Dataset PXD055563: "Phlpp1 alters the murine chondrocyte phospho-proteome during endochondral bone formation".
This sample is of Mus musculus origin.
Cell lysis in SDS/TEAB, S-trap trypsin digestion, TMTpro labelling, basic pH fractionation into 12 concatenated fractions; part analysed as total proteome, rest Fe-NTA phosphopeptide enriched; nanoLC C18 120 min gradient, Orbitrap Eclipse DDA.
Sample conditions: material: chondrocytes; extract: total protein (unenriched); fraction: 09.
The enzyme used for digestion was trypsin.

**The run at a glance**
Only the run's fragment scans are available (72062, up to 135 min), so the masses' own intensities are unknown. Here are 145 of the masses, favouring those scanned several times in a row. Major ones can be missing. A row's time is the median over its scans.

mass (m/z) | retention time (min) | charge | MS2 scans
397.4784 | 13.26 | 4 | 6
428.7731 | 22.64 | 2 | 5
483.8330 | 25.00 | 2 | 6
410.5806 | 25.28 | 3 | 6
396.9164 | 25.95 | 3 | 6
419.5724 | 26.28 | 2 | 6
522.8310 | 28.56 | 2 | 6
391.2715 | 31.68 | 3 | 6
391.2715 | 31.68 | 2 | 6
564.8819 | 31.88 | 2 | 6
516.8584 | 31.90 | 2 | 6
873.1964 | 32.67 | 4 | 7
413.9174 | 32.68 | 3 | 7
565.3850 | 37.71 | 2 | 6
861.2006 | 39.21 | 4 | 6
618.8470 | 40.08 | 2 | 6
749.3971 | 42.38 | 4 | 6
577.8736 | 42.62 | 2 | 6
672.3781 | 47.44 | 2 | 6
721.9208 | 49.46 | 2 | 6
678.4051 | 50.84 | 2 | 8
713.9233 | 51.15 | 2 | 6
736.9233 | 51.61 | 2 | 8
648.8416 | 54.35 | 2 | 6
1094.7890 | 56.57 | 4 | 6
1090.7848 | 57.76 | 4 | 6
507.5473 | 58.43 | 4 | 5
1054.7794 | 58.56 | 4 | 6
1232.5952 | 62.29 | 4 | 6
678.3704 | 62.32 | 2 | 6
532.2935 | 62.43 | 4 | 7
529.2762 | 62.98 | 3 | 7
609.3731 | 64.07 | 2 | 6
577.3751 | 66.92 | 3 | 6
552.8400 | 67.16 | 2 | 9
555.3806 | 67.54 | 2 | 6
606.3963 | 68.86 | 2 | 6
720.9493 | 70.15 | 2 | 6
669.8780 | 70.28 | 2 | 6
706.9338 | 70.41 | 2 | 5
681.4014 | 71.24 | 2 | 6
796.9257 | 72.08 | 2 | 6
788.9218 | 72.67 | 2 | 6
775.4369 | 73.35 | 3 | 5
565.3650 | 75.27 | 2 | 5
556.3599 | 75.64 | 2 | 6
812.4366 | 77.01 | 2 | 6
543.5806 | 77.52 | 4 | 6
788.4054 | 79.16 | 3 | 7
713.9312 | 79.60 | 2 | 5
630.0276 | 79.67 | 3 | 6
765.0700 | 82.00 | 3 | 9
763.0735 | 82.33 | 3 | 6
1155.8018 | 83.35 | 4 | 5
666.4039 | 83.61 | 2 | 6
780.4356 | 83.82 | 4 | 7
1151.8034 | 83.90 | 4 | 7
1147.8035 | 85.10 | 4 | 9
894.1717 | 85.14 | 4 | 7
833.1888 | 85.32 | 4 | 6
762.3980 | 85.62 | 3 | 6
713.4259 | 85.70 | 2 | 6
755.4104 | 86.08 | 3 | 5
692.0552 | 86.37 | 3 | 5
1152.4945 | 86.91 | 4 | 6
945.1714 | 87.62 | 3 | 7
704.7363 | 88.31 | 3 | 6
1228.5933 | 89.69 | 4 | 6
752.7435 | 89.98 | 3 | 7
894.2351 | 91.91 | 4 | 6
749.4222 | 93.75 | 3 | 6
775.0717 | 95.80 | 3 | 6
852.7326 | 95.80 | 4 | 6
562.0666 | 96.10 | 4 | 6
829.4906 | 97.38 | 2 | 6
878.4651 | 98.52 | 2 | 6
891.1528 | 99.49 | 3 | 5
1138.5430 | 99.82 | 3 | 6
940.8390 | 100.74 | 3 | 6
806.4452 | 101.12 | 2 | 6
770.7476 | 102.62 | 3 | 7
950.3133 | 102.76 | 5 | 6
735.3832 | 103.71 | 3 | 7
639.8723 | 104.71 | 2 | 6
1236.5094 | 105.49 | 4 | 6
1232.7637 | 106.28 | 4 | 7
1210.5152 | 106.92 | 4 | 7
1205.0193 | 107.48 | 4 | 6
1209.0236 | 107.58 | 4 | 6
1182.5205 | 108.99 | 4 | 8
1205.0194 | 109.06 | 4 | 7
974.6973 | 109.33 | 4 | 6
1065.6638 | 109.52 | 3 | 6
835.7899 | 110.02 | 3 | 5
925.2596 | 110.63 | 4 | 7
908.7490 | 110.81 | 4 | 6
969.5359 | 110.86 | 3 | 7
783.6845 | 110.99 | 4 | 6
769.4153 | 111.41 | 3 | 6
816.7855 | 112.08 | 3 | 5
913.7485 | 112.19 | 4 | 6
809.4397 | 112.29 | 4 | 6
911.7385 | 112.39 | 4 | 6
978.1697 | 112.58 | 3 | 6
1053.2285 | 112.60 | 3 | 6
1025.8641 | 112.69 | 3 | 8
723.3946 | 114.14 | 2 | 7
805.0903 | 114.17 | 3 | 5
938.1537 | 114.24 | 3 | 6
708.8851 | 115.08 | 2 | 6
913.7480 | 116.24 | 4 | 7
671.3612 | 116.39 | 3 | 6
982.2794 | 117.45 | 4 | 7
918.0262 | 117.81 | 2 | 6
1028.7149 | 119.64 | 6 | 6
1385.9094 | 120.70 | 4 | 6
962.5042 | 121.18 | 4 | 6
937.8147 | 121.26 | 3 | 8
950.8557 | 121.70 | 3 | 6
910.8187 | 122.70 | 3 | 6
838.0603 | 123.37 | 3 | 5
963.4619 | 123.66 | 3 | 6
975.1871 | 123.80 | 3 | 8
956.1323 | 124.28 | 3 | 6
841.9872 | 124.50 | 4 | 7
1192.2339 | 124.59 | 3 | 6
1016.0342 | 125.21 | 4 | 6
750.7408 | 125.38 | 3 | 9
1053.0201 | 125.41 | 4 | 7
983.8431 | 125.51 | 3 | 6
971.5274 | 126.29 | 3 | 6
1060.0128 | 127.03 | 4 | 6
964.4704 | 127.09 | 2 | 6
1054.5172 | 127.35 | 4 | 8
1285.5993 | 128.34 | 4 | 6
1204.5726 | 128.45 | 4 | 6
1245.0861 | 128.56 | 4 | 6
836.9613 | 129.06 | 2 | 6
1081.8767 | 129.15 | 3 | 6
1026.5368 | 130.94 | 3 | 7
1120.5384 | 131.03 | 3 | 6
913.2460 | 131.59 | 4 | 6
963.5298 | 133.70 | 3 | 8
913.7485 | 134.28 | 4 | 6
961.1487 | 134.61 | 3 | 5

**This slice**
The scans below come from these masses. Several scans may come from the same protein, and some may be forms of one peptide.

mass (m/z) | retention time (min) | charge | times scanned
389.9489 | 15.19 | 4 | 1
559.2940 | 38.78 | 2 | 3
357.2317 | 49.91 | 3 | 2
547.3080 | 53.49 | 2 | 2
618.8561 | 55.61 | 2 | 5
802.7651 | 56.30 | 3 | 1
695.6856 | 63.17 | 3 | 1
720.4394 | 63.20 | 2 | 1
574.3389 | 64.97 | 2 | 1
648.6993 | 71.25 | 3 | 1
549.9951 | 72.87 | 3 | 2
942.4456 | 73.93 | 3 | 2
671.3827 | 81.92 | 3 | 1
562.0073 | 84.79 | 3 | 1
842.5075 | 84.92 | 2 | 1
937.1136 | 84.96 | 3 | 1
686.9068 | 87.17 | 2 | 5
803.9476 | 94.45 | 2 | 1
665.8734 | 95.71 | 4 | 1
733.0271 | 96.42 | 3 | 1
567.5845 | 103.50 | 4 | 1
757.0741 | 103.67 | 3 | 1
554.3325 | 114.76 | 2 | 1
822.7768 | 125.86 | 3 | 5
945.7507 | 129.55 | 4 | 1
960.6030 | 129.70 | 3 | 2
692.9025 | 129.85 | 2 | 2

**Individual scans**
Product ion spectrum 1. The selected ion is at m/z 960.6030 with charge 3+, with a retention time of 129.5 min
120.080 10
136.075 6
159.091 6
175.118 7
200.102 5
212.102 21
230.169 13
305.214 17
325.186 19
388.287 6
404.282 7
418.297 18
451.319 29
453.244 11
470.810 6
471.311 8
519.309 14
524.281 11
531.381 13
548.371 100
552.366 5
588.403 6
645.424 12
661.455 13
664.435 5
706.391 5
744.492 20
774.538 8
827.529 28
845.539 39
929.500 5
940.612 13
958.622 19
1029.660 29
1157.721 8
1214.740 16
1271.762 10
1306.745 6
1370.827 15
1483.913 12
Putative peptide: [+304.2071]-LLGGVTIAQGGVLPNIQAVLLPK[+304.2071]
How sure: 0.99
Alternative assignments: none close
Protein: Histone H2AX (H2ax, P27661) (or a close relative)
Ion assignments:
548.371: y2
845.539: b6
451.319: y1
1029.660: b8
827.529: b6-H2O
212.102: internal PN
744.492: b5
325.186: internal LPN
958.622: b7
418.297: b1
305.214: tag ion
1214.740: b10
1370.827: b12
661.455: y3
531.381: b2
940.612: b7-H2O
1483.913: b13
645.424: b4
453.244: internal PNIQ
524.281: internal PNIQA
1271.762: b11
774.538: y4
1157.721: b9
588.403: b3
200.102: internal AQ

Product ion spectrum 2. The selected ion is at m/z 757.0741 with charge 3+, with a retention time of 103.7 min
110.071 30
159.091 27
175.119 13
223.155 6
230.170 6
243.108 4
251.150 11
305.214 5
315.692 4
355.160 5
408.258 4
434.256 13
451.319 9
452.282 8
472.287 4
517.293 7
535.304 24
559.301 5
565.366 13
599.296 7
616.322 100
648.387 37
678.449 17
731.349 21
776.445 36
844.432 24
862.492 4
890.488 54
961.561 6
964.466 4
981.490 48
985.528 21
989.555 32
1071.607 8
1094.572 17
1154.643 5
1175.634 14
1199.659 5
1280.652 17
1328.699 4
Putative peptide: [+304.2071]-ETLQNVWIHLDGPGVMR
How sure: 0.99
Alternative assignments: none close
Protein: Coagulation factor XIII A chain (F13a1, Q8BH61)
Ion assignments:
616.322: y6
890.488: b5
981.490: y9
648.387: b3
776.445: b4
989.555: b6
110.071: H immonium
159.091: W immonium
535.304: b2
844.432: y8
731.349: y7
1094.572: y10
1280.652: y11
1175.634: b7
175.119: y1
434.256: b1
251.150: internal IH
599.296: y6-NH3
517.293: b2-H2O
223.155: internal IH-CO
961.561: a6
559.301: y5
305.214: tag ion
862.492: a5
243.108: internal QN
964.466: y9-NH3

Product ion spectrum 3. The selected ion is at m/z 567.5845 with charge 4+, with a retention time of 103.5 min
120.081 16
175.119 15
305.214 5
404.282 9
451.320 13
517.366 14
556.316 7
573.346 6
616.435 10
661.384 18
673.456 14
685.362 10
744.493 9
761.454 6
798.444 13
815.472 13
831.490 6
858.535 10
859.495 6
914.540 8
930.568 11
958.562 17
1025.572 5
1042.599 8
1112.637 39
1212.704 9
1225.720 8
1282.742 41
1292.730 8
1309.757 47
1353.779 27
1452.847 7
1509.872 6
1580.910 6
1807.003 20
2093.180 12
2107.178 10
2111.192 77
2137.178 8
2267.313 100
Putative peptide: [+304.2071]-RPEATVPGLGAVLEELRR
How sure: 0.99
Alternative assignments: none close
Protein: Pentraxin-related protein PTX3 (Ptx3, P48759)
Ion assignments:
2267.313: p
1309.757: y12
1282.742: b10
1112.637: b8
1353.779: b11
1807.003: y17
958.562: b6
175.119: y1
815.472: y6
798.444: y6-NH3
930.568: a6
685.362: y5-NH3
1212.704: y11
1042.599: y9
1292.730: y12-NH3
914.540: y7
1225.720: b9
1452.847: b12
556.316: y4-NH3
573.346: y4
1580.910: y15
1509.872: y14
859.495: b5
1025.572: y9-NH3
305.214: tag ion

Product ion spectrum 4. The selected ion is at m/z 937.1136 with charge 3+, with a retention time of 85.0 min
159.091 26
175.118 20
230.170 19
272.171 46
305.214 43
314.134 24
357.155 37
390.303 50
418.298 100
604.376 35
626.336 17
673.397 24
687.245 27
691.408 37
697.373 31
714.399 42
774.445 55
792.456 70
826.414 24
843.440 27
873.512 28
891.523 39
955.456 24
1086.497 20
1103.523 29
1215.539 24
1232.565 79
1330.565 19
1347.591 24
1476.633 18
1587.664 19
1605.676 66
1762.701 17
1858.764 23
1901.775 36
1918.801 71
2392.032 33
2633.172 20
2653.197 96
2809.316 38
Putative peptide: [+304.2071]-IWSTVPTDEEDEMEEATNRPR
How sure: 0.99
Alternative assignments: none close
Protein: Ribosome biogenesis protein WDR12 (Wdr12, Q9JJA4)
Ion assignments:
418.298: b1
1232.565: y10
1918.801: y16
792.456: b4
1605.676: y13
774.445: b4-H2O
390.303: a1
272.171: y2
305.214: tag ion
714.399: y6
891.523: b5
2809.316: p
691.408: b3
1901.775: y16-NH3
604.376: b2
2392.032: y20
697.373: y6-NH3
1103.523: y9
873.512: b5-H2O
687.245: internal PTDEED
843.440: y7
159.091: W immonium
314.134: internal PTD
826.414: y7-NH3
1347.591: y11
955.456: y8-NH3
1215.539: y10-NH3
673.397: b3-H2O
1086.497: y9-NH3
175.118: y1
1587.664: y13-H2O
1330.565: y11-NH3
1476.633: y12
626.336: y5-NH3

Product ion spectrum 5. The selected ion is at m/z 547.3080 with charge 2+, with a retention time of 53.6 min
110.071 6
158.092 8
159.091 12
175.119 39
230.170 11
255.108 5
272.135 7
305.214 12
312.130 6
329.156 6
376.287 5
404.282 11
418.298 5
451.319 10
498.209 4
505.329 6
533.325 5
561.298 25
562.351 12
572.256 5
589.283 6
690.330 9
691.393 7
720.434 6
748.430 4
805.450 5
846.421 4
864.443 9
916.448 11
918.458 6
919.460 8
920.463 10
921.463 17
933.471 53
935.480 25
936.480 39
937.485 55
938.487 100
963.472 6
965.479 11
Putative peptide: [+304.2071]-VTGWGNR
How sure: 0.99
Alternative assignments: none close
Protein: Prothrombin (F2, P00735, Bos taurus), a common contaminant
Ion assignments:
175.119: y1
562.351: b3
305.214: tag ion
159.091: W immonium
404.282: b1
690.330: y6
158.092: y1-NH3
272.135: y2-NH3
329.156: y3-NH3
589.283: y5
720.434: a4
505.329: b2
376.287: a1
805.450: b5
572.256: y5-NH3
748.430: b4

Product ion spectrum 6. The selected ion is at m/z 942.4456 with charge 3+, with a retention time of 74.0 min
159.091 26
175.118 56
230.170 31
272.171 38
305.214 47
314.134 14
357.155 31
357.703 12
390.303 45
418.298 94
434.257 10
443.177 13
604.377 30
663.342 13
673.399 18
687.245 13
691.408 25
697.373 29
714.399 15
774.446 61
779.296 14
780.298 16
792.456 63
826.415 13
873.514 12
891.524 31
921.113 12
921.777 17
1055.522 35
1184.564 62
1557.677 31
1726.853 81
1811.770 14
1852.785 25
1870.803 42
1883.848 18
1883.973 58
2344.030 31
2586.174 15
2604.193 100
Relative to scan 4, this peptide measures about 16.00 Da heavier. The peaks in common include that scan's b1, b2, b3, b4, b5, y1, y2 and y6.
Putative peptide: [+304.2071]-IWSTVPTDEEDEM[+15.9949]EEATNRPR
How sure: 0.90
Alternative assignments: none close
Protein: Ribosome biogenesis protein WDR12 (Wdr12, Q9JJA4)
Ion assignments:
418.298: b1
792.456: b4
1184.564: y10-CH4SO
774.446: b4-H2O
175.118: y1
305.214: tag ion
390.303: a1
1870.803: y16-CH4SO
272.171: y2
1055.522: y9-CH4SO
1557.677: y13-CH4SO
891.524: b5
2344.030: y20-CH4SO
604.377: b2
697.373: y6-NH3
159.091: W immonium
691.408: b3
673.399: b3-H2O
714.399: y6
314.134: internal PTD
826.415: y7-NH3
687.245: internal PTDEED
443.177: internal PTDE
921.113: p-CH4SO(3+)
873.514: b5-H2O
357.703: y6(2+)

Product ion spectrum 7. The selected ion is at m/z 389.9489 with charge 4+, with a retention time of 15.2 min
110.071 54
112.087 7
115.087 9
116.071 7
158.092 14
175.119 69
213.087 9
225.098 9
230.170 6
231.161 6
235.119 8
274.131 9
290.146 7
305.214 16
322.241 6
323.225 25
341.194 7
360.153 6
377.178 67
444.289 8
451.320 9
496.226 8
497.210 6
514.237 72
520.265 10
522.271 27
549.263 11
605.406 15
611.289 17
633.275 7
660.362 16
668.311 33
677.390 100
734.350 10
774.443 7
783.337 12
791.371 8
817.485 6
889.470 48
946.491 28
Putative peptide: [+304.2071]-RTDPDGPHSDR
How sure: 0.99
Alternative assignments: none close
Protein: Dipeptidyl peptidase 8 (Dpp8, Q80YA7)
Ion assignments:
677.390: b3
514.237: y4
175.119: y1
377.178: y3
110.071: H immonium
889.470: b5
668.311: y6
946.491: b6
522.271: b7(2+)
611.289: y5
305.214: tag ion
660.362: b3-NH3
158.092: y1-NH3
783.337: y7
225.098: internal HS
213.087: internal DP
235.119: internal PH
496.226: y4-H2O
290.146: y2
112.087: R-NH3 immonium
774.443: b4
231.161: b1(2+)
360.153: y3-NH3
497.210: y4-NH3

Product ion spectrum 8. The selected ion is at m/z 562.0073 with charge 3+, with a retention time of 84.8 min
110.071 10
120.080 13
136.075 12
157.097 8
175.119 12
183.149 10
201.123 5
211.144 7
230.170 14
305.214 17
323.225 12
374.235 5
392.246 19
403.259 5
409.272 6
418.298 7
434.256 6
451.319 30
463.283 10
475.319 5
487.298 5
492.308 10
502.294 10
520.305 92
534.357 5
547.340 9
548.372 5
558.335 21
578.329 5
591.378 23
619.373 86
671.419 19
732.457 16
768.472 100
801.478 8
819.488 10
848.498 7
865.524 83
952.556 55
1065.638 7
Putative peptide: [+304.2071]-SQVISPPLAQAIR
How sure: 0.99
Alternative assignments: none close
Protein: Lamina-associated polypeptide 2, isoforms alpha/zeta (Tmpo, Q61033)
Ion assignments:
768.472: y7
520.305: b2
619.373: b3
865.524: y8
952.556: y9
591.378: a3
558.335: y5
392.246: b1
671.419: y6
305.214: tag ion
732.457: b4
175.119: y1
502.294: b2-H2O
819.488: b5
183.149: internal PL-CO
492.308: a2
801.478: b5-H2O
1065.638: y10
211.144: internal PL
848.498: y8-NH3
201.123: internal IS
578.329: internal PPLAQA
487.298: y4

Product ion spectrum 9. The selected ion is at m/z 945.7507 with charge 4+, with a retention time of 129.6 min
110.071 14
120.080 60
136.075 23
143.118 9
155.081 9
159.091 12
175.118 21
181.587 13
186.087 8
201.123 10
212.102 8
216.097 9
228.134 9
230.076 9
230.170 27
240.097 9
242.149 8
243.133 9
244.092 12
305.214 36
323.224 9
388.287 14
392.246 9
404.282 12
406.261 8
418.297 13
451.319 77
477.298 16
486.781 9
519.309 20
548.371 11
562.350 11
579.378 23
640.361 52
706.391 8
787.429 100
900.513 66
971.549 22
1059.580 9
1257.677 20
Putative peptide: [+304.2071]-TAYFLASQAMVDNLALQDGQEGIEAFIQK[+304.2071]
How sure: 0.90
Alternative assignments: none close
Protein: Enoyl-CoA hydratase domain-containing protein 3, mitochondrial (Echdc3, Q9D7J9)
Ion assignments:
787.429: b4
451.319: y1
900.513: b5
120.080: F immonium
640.361: b3
305.214: tag ion
136.075: Y immonium
579.378: y2
971.549: b6
1257.677: b9
477.298: b2
244.092: internal QD
562.350: y2-NH3
230.076: internal DN
216.097: internal SQ
228.134: internal NL
243.133: internal IE
406.261: b1
242.149: internal LQ
186.087: internal GQ

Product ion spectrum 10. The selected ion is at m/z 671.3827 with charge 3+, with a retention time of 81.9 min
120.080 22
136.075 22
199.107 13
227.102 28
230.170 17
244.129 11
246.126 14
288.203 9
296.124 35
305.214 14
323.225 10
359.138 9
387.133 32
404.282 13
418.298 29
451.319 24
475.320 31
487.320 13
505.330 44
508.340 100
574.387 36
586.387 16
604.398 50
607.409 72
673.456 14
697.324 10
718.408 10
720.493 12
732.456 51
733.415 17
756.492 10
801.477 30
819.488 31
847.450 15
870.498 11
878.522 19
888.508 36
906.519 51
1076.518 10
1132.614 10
Putative peptide: [+304.2071]-LSVQSSPEC[+57.0215]IVGK[+304.2071]
How sure: 0.99
Alternative assignments: none close
Protein: Coagulation factor XIII A chain (F13a1, Q8BH61)
Ion assignments:
508.340: y2
607.409: y3
906.519: b6
732.456: b4
604.398: b3
505.330: b2
888.508: b6-H2O
387.133: internal PEC[+57.0215]
819.488: b5
801.477: b5-H2O
418.298: b1
227.102: internal PE
451.319: y1
878.522: a6
586.387: b3-H2O
305.214: tag ion
487.320: b2-H2O
199.107: internal PE-CO
720.493: y4
1132.614: b8

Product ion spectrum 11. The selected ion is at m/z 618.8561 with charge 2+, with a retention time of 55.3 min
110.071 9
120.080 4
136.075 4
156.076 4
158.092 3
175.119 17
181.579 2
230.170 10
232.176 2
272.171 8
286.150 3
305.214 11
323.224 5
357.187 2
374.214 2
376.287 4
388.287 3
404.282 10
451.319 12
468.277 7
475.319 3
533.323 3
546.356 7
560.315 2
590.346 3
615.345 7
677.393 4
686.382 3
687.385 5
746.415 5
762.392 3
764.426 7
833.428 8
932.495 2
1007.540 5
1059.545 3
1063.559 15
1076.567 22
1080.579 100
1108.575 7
Putative peptide: [+304.2071]-VAAMSVAQR
How sure: 0.99
Alternative assignments: none close
Protein: ATP-dependent RNA helicase DHX15 (Dhx15, O35286)
Ion assignments:
175.119: y1
305.214: tag ion
404.282: b1
833.428: y8
546.356: b3
764.426: b5
746.415: b5-H2O
376.287: a1
677.393: b4
286.150: y2-NH3
158.092: y1-NH3
475.319: b2
762.392: y7
357.187: y3-NH3
374.214: y3
560.315: y5

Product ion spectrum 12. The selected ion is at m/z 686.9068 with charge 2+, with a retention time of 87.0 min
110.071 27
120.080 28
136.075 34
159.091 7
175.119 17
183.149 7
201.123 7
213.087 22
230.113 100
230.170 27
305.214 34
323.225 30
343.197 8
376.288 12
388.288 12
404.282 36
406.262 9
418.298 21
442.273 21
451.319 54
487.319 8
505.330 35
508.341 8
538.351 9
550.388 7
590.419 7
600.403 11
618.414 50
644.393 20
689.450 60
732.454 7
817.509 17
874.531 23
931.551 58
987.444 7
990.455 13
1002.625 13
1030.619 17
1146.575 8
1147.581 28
Putative peptide: [+304.2071]-VTIAQGGVLPN
How sure: 0.99
Alternative assignments: none close
Protein: Histone H2AX (H2ax, P27661) (or a close relative)
Ion assignments:
230.113: y2
689.450: b4
931.551: b7
618.414: b3
404.282: b1
505.330: b2
305.214: tag ion
874.531: b6
213.087: y2-NH3
817.509: b5
1030.619: b8
1002.625: a8
376.288: a1
600.403: b3-H2O
487.319: b2-H2O
343.197: y3
590.419: a3

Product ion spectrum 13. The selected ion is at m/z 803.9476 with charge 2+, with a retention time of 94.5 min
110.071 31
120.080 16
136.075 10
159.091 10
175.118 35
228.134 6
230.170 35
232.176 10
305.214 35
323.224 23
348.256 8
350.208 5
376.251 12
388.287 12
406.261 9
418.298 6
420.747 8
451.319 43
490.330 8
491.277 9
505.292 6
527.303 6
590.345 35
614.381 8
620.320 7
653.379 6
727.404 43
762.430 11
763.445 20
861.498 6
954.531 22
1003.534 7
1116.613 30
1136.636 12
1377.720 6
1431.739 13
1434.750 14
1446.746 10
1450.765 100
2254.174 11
Putative peptide: [+304.2071]-ADLSAVQSWVAR
How sure: 0.99
Alternative assignments: none close
Protein: Pentraxin-related protein PTX3 (Ptx3, P48759)
Ion assignments:
305.214: tag ion
175.118: y1
1116.613: y10
376.251: b1
762.430: b5
159.091: W immonium
491.277: b2
348.256: a1
1003.534: y9
861.498: b6

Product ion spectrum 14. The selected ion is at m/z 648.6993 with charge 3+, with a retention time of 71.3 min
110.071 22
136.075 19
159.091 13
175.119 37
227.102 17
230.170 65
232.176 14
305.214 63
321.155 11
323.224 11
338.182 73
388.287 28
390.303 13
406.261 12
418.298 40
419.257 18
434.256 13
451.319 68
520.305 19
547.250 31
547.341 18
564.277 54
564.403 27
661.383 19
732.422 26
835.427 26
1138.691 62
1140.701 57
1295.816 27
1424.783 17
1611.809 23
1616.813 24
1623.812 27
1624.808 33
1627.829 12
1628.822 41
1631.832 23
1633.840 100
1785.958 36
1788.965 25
Putative peptide: [+304.2071]-NTWELK[+304.2071]PEYR
How sure: 0.99
Alternative assignments: none close
Protein: General transcription factor IIF subunit 2 (Gtf2f2, Q8R0A0)
Ion assignments:
338.182: y2
305.214: tag ion
564.277: y4
175.119: y1
547.250: y4-NH3
835.427: b4
520.305: b2
136.075: Y immonium
419.257: b1
1424.783: y8
159.091: W immonium
321.155: y2-NH3

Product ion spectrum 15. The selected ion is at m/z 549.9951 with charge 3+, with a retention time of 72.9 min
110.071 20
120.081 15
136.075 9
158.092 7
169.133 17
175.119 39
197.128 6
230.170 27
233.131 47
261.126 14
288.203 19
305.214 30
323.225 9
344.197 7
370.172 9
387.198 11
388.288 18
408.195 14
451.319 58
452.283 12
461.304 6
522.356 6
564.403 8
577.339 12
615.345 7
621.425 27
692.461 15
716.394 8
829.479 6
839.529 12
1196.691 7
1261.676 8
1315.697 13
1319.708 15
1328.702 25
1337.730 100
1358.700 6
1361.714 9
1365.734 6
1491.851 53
Putative peptide: [+304.2071]-FYTLK[+304.2071]PDR
How sure: 0.99
Alternative assignments: none close
Protein: NmrA-like family domain-containing protein 1 (Nmral1, Q8K2T1)
Ion assignments:
175.119: y1
305.214: tag ion
120.081: F immonium
452.283: b1
387.198: y3
136.075: Y immonium
370.172: y3-NH3
716.394: b3
1196.691: y7
615.345: b2
158.092: y1-NH3
829.479: b4

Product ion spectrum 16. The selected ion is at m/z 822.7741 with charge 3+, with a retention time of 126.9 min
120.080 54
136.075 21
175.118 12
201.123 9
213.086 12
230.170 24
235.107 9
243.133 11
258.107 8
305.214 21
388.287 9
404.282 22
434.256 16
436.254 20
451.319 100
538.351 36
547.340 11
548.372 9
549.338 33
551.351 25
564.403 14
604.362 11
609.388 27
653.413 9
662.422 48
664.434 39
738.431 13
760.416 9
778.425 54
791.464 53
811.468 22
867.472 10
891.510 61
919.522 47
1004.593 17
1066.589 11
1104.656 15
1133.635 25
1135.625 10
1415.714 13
Putative peptide: [+304.2071]-MLLEQFSFDIAEEASK[+304.2071]
How sure: 0.99
Alternative assignments: none close
Protein: Disintegrin and metalloproteinase domain-containing protein 17 (Adam17, Q9Z0F8)
Ion assignments:
451.319: y1
120.080: F immonium
791.464: b4
662.422: b3
919.522: b5
538.351: y2
549.338: b2
609.388: y3
305.214: tag ion
436.254: b1
738.431: y4
1415.714: b9
1066.589: b6
243.133: internal LE
867.472: y5
235.107: internal FS
258.107: internal EQ

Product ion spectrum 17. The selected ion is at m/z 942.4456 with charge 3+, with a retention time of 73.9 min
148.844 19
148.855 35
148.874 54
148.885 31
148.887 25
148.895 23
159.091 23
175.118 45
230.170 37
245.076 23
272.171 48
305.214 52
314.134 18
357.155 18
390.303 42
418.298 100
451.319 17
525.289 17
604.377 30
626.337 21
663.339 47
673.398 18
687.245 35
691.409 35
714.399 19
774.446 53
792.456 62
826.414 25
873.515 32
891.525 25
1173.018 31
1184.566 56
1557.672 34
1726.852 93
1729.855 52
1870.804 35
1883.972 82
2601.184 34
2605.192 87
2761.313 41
Same precursor as scan 6 and at about the same time. The peaks in common include that scan's b1, b2, b3, b4, b5, y1, y2 and y6.
Putative peptide: [+304.2071]-IWSTVPTDEEDEM[+15.9949]EEATNRPR
How sure: 0.90
Alternative assignments: none close
Protein: Ribosome biogenesis protein WDR12 (Wdr12, Q9JJA4)
Ion assignments:
418.298: b1
792.456: b4
1184.566: y10-CH4SO
774.446: b4-H2O
305.214: tag ion
272.171: y2
175.118: y1
390.303: a1
691.409: b3
687.245: internal PTDEED
1870.804: y16-CH4SO
1557.672: y13-CH4SO
873.515: b5-H2O
604.377: b2
826.414: y7-NH3
891.525: b5
159.091: W immonium
626.337: y5-NH3
714.399: y6
314.134: internal PTD
673.398: b3-H2O
525.289: y4-NH3

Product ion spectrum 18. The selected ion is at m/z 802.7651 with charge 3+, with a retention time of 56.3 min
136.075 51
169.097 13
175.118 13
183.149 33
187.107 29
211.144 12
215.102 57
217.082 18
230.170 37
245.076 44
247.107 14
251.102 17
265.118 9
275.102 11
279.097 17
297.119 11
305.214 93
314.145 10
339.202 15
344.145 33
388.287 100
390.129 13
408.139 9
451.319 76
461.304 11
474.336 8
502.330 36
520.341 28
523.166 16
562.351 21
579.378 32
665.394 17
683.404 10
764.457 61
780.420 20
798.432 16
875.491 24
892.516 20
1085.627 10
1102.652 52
Putative peptide: VDEYDYSK[+304.2071]PIQGQQK[+304.2071]
How sure: 0.99
Alternative assignments: none close
Protein: Succinate dehydrogenase [ubiquinone] flavoprotein subunit, mitochondrial (Sdha, Q8K2B3)
Ion assignments:
305.214: tag ion
451.319: y1
764.457: y4
215.102: b2
1102.652: y7
136.075: Y immonium
245.076: internal DE
502.330: internal SK[+304.2071]-H2O
344.145: b3
183.149: internal PI-CO
579.378: y2
187.107: a2
520.341: internal SK[+304.2071]
875.491: y5-NH3
562.351: y2-NH3
892.516: y5
217.082: internal DE-CO
279.097: internal YD
665.394: internal YSK[+304.2071]-H2O
251.102: internal YS
523.166: internal DEYD
798.432: internal DYSK[+304.2071]
339.202: internal PIQ
390.129: internal DEY-H2O
211.144: internal PI
314.145: internal QGQ
683.404: internal YSK[+304.2071]
1085.627: y7-NH3
408.139: internal DEY

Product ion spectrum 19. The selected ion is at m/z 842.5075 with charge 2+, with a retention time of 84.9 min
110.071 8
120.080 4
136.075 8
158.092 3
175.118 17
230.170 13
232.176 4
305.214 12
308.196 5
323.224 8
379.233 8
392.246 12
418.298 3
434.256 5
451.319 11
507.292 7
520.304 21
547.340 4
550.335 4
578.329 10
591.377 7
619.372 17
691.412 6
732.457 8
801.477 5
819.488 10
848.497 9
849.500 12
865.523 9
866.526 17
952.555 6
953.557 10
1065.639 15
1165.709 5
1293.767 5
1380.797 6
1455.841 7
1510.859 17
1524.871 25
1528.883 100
The same neutral mass as scan 8, at another charge and at about the same time. Shared peaks include scan 8's b2, b3, b4, b5, y1, y8, y9 and y10.
Putative peptide: [+304.2071]-SQVISPPLAQAIR
How sure: 0.99
Alternative assignments: none close
Protein: Lamina-associated polypeptide 2, isoforms alpha/zeta (Tmpo, Q61033)
Ion assignments:
520.304: b2
175.118: y1
619.372: b3
1065.639: y10
305.214: tag ion
392.246: b1
819.488: b5
578.329: internal PPLAQA
865.523: y8
848.497: y8-NH3
379.233: internal PPLA
732.457: b4
591.377: a3
507.292: internal PPLAQ
952.555: y9
801.477: b5-H2O
308.196: internal PPL
158.092: y1-NH3

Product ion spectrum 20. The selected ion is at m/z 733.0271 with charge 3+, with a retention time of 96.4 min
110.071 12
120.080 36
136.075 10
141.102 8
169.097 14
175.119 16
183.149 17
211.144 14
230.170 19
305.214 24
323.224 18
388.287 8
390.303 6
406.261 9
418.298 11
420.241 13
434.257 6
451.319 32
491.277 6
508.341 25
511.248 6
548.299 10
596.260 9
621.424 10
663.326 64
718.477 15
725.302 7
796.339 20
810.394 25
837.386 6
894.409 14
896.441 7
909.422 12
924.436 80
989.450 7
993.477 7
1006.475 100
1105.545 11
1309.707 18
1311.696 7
Putative peptide: [+304.2071]-DQDFNPAVPLAENFC[+57.0215]R
How sure: 0.99
Alternative assignments: none close
Protein: Prothrombin (F2, P00735, Bos taurus), a common contaminant
Ion assignments:
1006.475: y8
924.436: b5
663.326: b3
120.080: F immonium
810.394: b4
305.214: tag ion
796.339: y6
183.149: internal PL-CO
175.119: y1
169.097: internal PA
211.144: internal PL
420.241: b1
909.422: y7
1105.545: y9
548.299: b2
596.260: y4
141.102: internal PA-CO
896.441: a5
725.302: y5
989.450: y8-NH3

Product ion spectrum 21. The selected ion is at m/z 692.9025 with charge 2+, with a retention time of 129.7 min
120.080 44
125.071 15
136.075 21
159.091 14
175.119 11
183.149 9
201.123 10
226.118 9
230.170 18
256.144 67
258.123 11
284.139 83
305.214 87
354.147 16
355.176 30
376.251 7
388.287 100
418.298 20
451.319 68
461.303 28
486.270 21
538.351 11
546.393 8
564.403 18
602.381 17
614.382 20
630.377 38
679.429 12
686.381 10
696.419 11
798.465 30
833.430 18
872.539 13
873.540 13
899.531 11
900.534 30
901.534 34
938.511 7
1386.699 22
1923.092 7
Putative peptide: no reliable match

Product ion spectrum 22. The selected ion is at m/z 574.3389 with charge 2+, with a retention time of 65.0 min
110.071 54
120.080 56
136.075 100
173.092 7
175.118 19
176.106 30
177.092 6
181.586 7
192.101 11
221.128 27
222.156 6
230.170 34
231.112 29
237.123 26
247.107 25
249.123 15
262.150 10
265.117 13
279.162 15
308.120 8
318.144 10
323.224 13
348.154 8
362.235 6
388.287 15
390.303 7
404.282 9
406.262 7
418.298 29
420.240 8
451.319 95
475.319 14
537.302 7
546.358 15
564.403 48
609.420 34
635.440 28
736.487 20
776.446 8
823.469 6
Putative peptide: not identified

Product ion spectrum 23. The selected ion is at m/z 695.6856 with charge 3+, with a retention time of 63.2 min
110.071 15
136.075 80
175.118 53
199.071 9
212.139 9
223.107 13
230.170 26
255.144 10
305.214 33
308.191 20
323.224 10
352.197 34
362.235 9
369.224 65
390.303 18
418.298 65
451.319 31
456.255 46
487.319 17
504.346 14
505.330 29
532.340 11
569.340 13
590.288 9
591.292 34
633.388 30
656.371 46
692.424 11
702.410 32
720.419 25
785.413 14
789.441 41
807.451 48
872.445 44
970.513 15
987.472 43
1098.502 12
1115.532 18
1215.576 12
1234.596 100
Putative peptide: [+304.2071]-LSQSSYQDSESLSPPR
How sure: 0.99
Alternative assignments: none close
Protein: Lamina-associated polypeptide 2, isoforms alpha/zeta (Tmpo, Q61033)
Ion assignments:
136.075: Y immonium
418.298: b1
369.224: y3
175.118: y1
807.451: b5
456.255: y4
656.371: y6
872.445: y8
987.472: y9
789.441: b5-H2O
352.197: y3-NH3
305.214: tag ion
702.410: b4-H2O
633.388: b3
505.330: b2
720.419: b4
390.303: a1
1115.532: y10
487.319: b2-H2O
970.513: b6
785.413: y7
569.340: y5
1098.502: y10-NH3
692.424: a4
255.144: y2-NH3

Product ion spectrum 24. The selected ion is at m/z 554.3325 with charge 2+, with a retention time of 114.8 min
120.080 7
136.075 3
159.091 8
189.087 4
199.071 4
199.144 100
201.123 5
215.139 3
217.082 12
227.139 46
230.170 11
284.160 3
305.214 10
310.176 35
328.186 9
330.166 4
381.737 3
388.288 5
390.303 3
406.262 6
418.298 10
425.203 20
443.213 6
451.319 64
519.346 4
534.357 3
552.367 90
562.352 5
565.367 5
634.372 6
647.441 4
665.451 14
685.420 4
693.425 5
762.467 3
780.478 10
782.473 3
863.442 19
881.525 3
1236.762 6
Putative peptide: DLVDITK[+304.2071]
How sure: 0.95
Alternative assignments: none close
Protein: General transcription factor IIF subunit 2 (Gtf2f2, Q8R0A0)
Ion assignments:
552.367: y2
451.319: y1
310.176: b3-H2O
425.203: b4-H2O
665.451: y3
780.478: y4
305.214: tag ion
328.186: b3
443.213: b4
201.123: a2
647.441: y3-H2O
330.166: internal DIT
381.737: y4-H2O(2+)
215.139: internal IT
762.467: y4-H2O
534.357: y2-H2O

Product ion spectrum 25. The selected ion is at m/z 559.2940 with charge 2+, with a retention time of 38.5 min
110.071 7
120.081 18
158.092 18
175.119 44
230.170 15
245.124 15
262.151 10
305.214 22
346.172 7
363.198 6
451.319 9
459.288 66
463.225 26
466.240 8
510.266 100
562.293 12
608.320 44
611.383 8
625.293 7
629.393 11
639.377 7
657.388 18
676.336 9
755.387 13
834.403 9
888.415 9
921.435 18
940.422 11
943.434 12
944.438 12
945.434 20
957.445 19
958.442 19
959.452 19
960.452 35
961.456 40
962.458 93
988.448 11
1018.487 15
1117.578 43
Putative peptide: [+304.2071]-STDFTSR
How sure: 0.99
Alternative assignments: none close
Protein: ATP-dependent RNA helicase DHX15 (Dhx15, O35286)
Ion assignments:
510.266: y4
608.320: b3
175.119: y1
1117.578: p
305.214: tag ion
120.081: F immonium
158.092: y1-NH3
245.124: y2-NH3
755.387: b4
262.151: y2
346.172: y3-NH3
625.293: y5
363.198: y3

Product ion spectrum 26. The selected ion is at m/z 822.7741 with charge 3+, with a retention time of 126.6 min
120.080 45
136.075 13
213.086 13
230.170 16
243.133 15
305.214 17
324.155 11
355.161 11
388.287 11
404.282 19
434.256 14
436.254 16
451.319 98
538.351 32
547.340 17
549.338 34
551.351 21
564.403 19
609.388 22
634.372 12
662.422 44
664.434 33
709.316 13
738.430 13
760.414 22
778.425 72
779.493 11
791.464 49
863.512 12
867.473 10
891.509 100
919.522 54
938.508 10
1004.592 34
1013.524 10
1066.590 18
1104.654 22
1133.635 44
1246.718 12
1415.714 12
The same precursor as scan 16 and at about the same time. The peaks in common include scan 16's b5, b6, b9, y1, y2, y3, y4 and y5.
Putative peptide: [+304.2071]-MLLEQFSFDIAEEASK[+304.2071]
How sure: 0.99
Alternative assignments: none close
Protein: Disintegrin and metalloproteinase domain-containing protein 17 (Adam17, Q9Z0F8)
Ion assignments:
451.319: y1
919.522: b5
791.464: b4
120.080: F immonium
662.422: b3
549.338: b2
538.351: y2
609.388: y3
1066.590: b6
305.214: tag ion
436.254: b1
243.133: internal LE
738.430: y4
1415.714: b9
938.508: y6
867.473: y5

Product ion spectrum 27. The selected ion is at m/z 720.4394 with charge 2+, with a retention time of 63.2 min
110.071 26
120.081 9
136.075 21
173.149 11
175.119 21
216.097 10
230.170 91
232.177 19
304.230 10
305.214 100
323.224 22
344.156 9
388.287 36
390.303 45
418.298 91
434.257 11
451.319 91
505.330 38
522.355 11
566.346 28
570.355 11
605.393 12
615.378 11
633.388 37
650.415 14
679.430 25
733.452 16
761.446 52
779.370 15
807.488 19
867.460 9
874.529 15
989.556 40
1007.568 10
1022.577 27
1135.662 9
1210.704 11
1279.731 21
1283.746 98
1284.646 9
Putative peptide: [+304.2071]-LSQQLDK[+304.2071]
How sure: 0.99
Alternative assignments: none close
Protein: General transcription factor IIF subunit 2 (Gtf2f2, Q8R0A0)
Ion assignments:
305.214: tag ion
418.298: b1
451.319: y1
761.446: b4
390.303: a1
989.556: b6
505.330: b2
633.388: b3
566.346: y2
1022.577: y6
679.430: y3
807.488: y4
733.452: a4
874.529: b5
605.393: a3
615.378: b3-H2O
216.097: internal SQ
344.156: internal SQQ

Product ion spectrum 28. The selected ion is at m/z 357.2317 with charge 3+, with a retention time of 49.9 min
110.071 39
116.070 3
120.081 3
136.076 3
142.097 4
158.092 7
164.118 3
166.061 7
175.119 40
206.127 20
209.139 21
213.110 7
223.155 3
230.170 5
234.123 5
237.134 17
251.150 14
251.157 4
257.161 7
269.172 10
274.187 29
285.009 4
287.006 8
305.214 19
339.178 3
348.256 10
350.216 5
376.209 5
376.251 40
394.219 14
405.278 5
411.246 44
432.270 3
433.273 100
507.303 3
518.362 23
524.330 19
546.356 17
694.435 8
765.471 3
Putative peptide: [+304.2071]-ALVAHVR
How sure: 0.85
Alternative assignments: another sequence or form 0.15
Protein: Mediator of RNA polymerase II transcription subunit 23 (Med23, Q80YQ2)
Ion assignments:
411.246: y3
175.119: y1
376.251: b1
110.071: H immonium
274.187: y2
209.139: internal HV-CO
206.127: y3(2+)
305.214: tag ion
237.134: internal HV
394.219: y3-NH3
348.256: a1
694.435: y6
158.092: y1-NH3
257.161: y2-NH3

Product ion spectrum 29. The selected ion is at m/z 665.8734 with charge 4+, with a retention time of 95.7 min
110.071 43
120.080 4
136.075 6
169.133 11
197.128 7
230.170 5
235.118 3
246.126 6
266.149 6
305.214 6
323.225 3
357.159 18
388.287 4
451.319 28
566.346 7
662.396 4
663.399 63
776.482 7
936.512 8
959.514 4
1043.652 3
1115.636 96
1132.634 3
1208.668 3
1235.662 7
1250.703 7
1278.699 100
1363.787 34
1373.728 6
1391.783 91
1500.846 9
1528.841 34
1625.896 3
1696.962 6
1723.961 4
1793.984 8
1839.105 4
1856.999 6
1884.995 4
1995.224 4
Putative peptide: [+304.2071]-RPIELSDYIHPVC[+57.0215]LPDK[+304.2071]
How sure: 0.99
Alternative assignments: none close
Protein: Prothrombin (F2, P00735, Bos taurus), a common contaminant
Ion assignments:
1278.699: b8
1115.636: b7
1391.783: b9
663.399: y3
110.071: H immonium
1363.787: a9
1528.841: b10
451.319: y1
357.159: internal PVC[+57.0215]
169.133: internal PV-CO
1500.846: a10
936.512: y5
776.482: y4
197.128: internal PV
566.346: y2
1250.703: a8
136.075: Y immonium
305.214: tag ion
1856.999: a13
1884.995: b13
1625.896: b11
1132.634: y7
235.118: internal HP

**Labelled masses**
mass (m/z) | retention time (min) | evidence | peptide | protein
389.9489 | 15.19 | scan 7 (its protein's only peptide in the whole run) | [+304.2071]-RTDPDGPHSDR | Dpp8 (rests on one peptide)
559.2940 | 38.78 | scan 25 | [+304.2071]-STDFTSR | Dhx15
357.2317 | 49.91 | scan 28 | [+304.2071]-ALVAHVR | Med23
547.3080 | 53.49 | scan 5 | [+304.2071]-VTGWGNR | F2 of Bos taurus, a contaminant
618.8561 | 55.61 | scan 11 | [+304.2071]-VAAMSVAQR | Dhx15
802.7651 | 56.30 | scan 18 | VDEYDYSK[+304.2071]PIQGQQK[+304.2071] | Sdha
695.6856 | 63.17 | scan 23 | [+304.2071]-LSQSSYQDSESLSPPR | Tmpo
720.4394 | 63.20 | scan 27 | [+304.2071]-LSQQLDK[+304.2071] | Gtf2f2
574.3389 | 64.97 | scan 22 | no label | -
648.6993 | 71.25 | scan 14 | [+304.2071]-NTWELK[+304.2071]PEYR | Gtf2f2
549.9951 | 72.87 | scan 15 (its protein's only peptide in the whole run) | [+304.2071]-FYTLK[+304.2071]PDR | Nmral1 (rests on one peptide)
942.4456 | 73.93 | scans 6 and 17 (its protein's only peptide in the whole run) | [+304.2071]-IWSTVPTDEEDEM[+15.9949]EEATNRPR | Wdr12 (rests on one peptide)
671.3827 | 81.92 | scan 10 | [+304.2071]-LSVQSSPEC[+57.0215]IVGK[+304.2071] | F13a1
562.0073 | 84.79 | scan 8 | [+304.2071]-SQVISPPLAQAIR | Tmpo
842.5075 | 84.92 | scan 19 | [+304.2071]-SQVISPPLAQAIR | Tmpo
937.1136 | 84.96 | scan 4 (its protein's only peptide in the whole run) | [+304.2071]-IWSTVPTDEEDEMEEATNRPR | Wdr12 (rests on one peptide)
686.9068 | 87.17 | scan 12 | [+304.2071]-VTIAQGGVLPN | H2ax (or a close relative)
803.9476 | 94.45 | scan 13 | [+304.2071]-ADLSAVQSWVAR | Ptx3
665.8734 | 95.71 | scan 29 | [+304.2071]-RPIELSDYIHPVC[+57.0215]LPDK[+304.2071] | F2 of Bos taurus, a contaminant
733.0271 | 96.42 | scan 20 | [+304.2071]-DQDFNPAVPLAENFC[+57.0215]R | F2 of Bos taurus, a contaminant
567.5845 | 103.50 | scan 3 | [+304.2071]-RPEATVPGLGAVLEELRR | Ptx3
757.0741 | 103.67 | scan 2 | [+304.2071]-ETLQNVWIHLDGPGVMR | F13a1
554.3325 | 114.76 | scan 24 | DLVDITK[+304.2071] | Gtf2f2
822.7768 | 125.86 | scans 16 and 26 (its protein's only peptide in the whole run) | [+304.2071]-MLLEQFSFDIAEEASK[+304.2071] | Adam17 (rests on one peptide)
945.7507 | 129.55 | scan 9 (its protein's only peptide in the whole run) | [+304.2071]-TAYFLASQAMVDNLALQDGQEGIEAFIQK[+304.2071] | Echdc3 (rests on one peptide)
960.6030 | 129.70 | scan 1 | [+304.2071]-LLGGVTIAQGGVLPNIQAVLLPK[+304.2071] | H2ax (or a close relative)
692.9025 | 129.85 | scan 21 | no label | -

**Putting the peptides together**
- Scans 1 and 12: 2 peptides of Histone H2AX (H2ax, P27661). These scans cover residues 97-119 of its 143 residues. Each could also come from a close relative.
- Scans 2 and 10: 2 peptides of Coagulation factor XIII A chain (F13a1, Q8BH61). These scans cover residues 145-157 and 659-675 of its 732 residues.
- Scans 3 and 13: 2 peptides of Pentraxin-related protein PTX3 (Ptx3, P48759). These scans cover residues 141-158 and 161-172 of its 381 residues.
- Scans 5, 20 and 29: 3 peptides of Prothrombin (F2, P00735, Bos taurus), a common contaminant. These scans cover residues 249-264, 473-489 and 504-510 of its 625 residues.
- Scans 8, 19 and 23: 2 peptides of Lamina-associated polypeptide 2, isoforms alpha/zeta (Tmpo, Q61033). These scans cover residues 364-376 and 410-425 of its 693 residues.
- Scans 11 and 25: 2 peptides of ATP-dependent RNA helicase DHX15 (Dhx15, O35286). These scans cover residues 196-204 and 677-683 of its 795 residues.
- Scans 14, 24 and 27: 3 peptides of General transcription factor IIF subunit 2 (Gtf2f2, Q8R0A0). These scans cover residues 141-147, 201-207 and 231-240 of its 249 residues.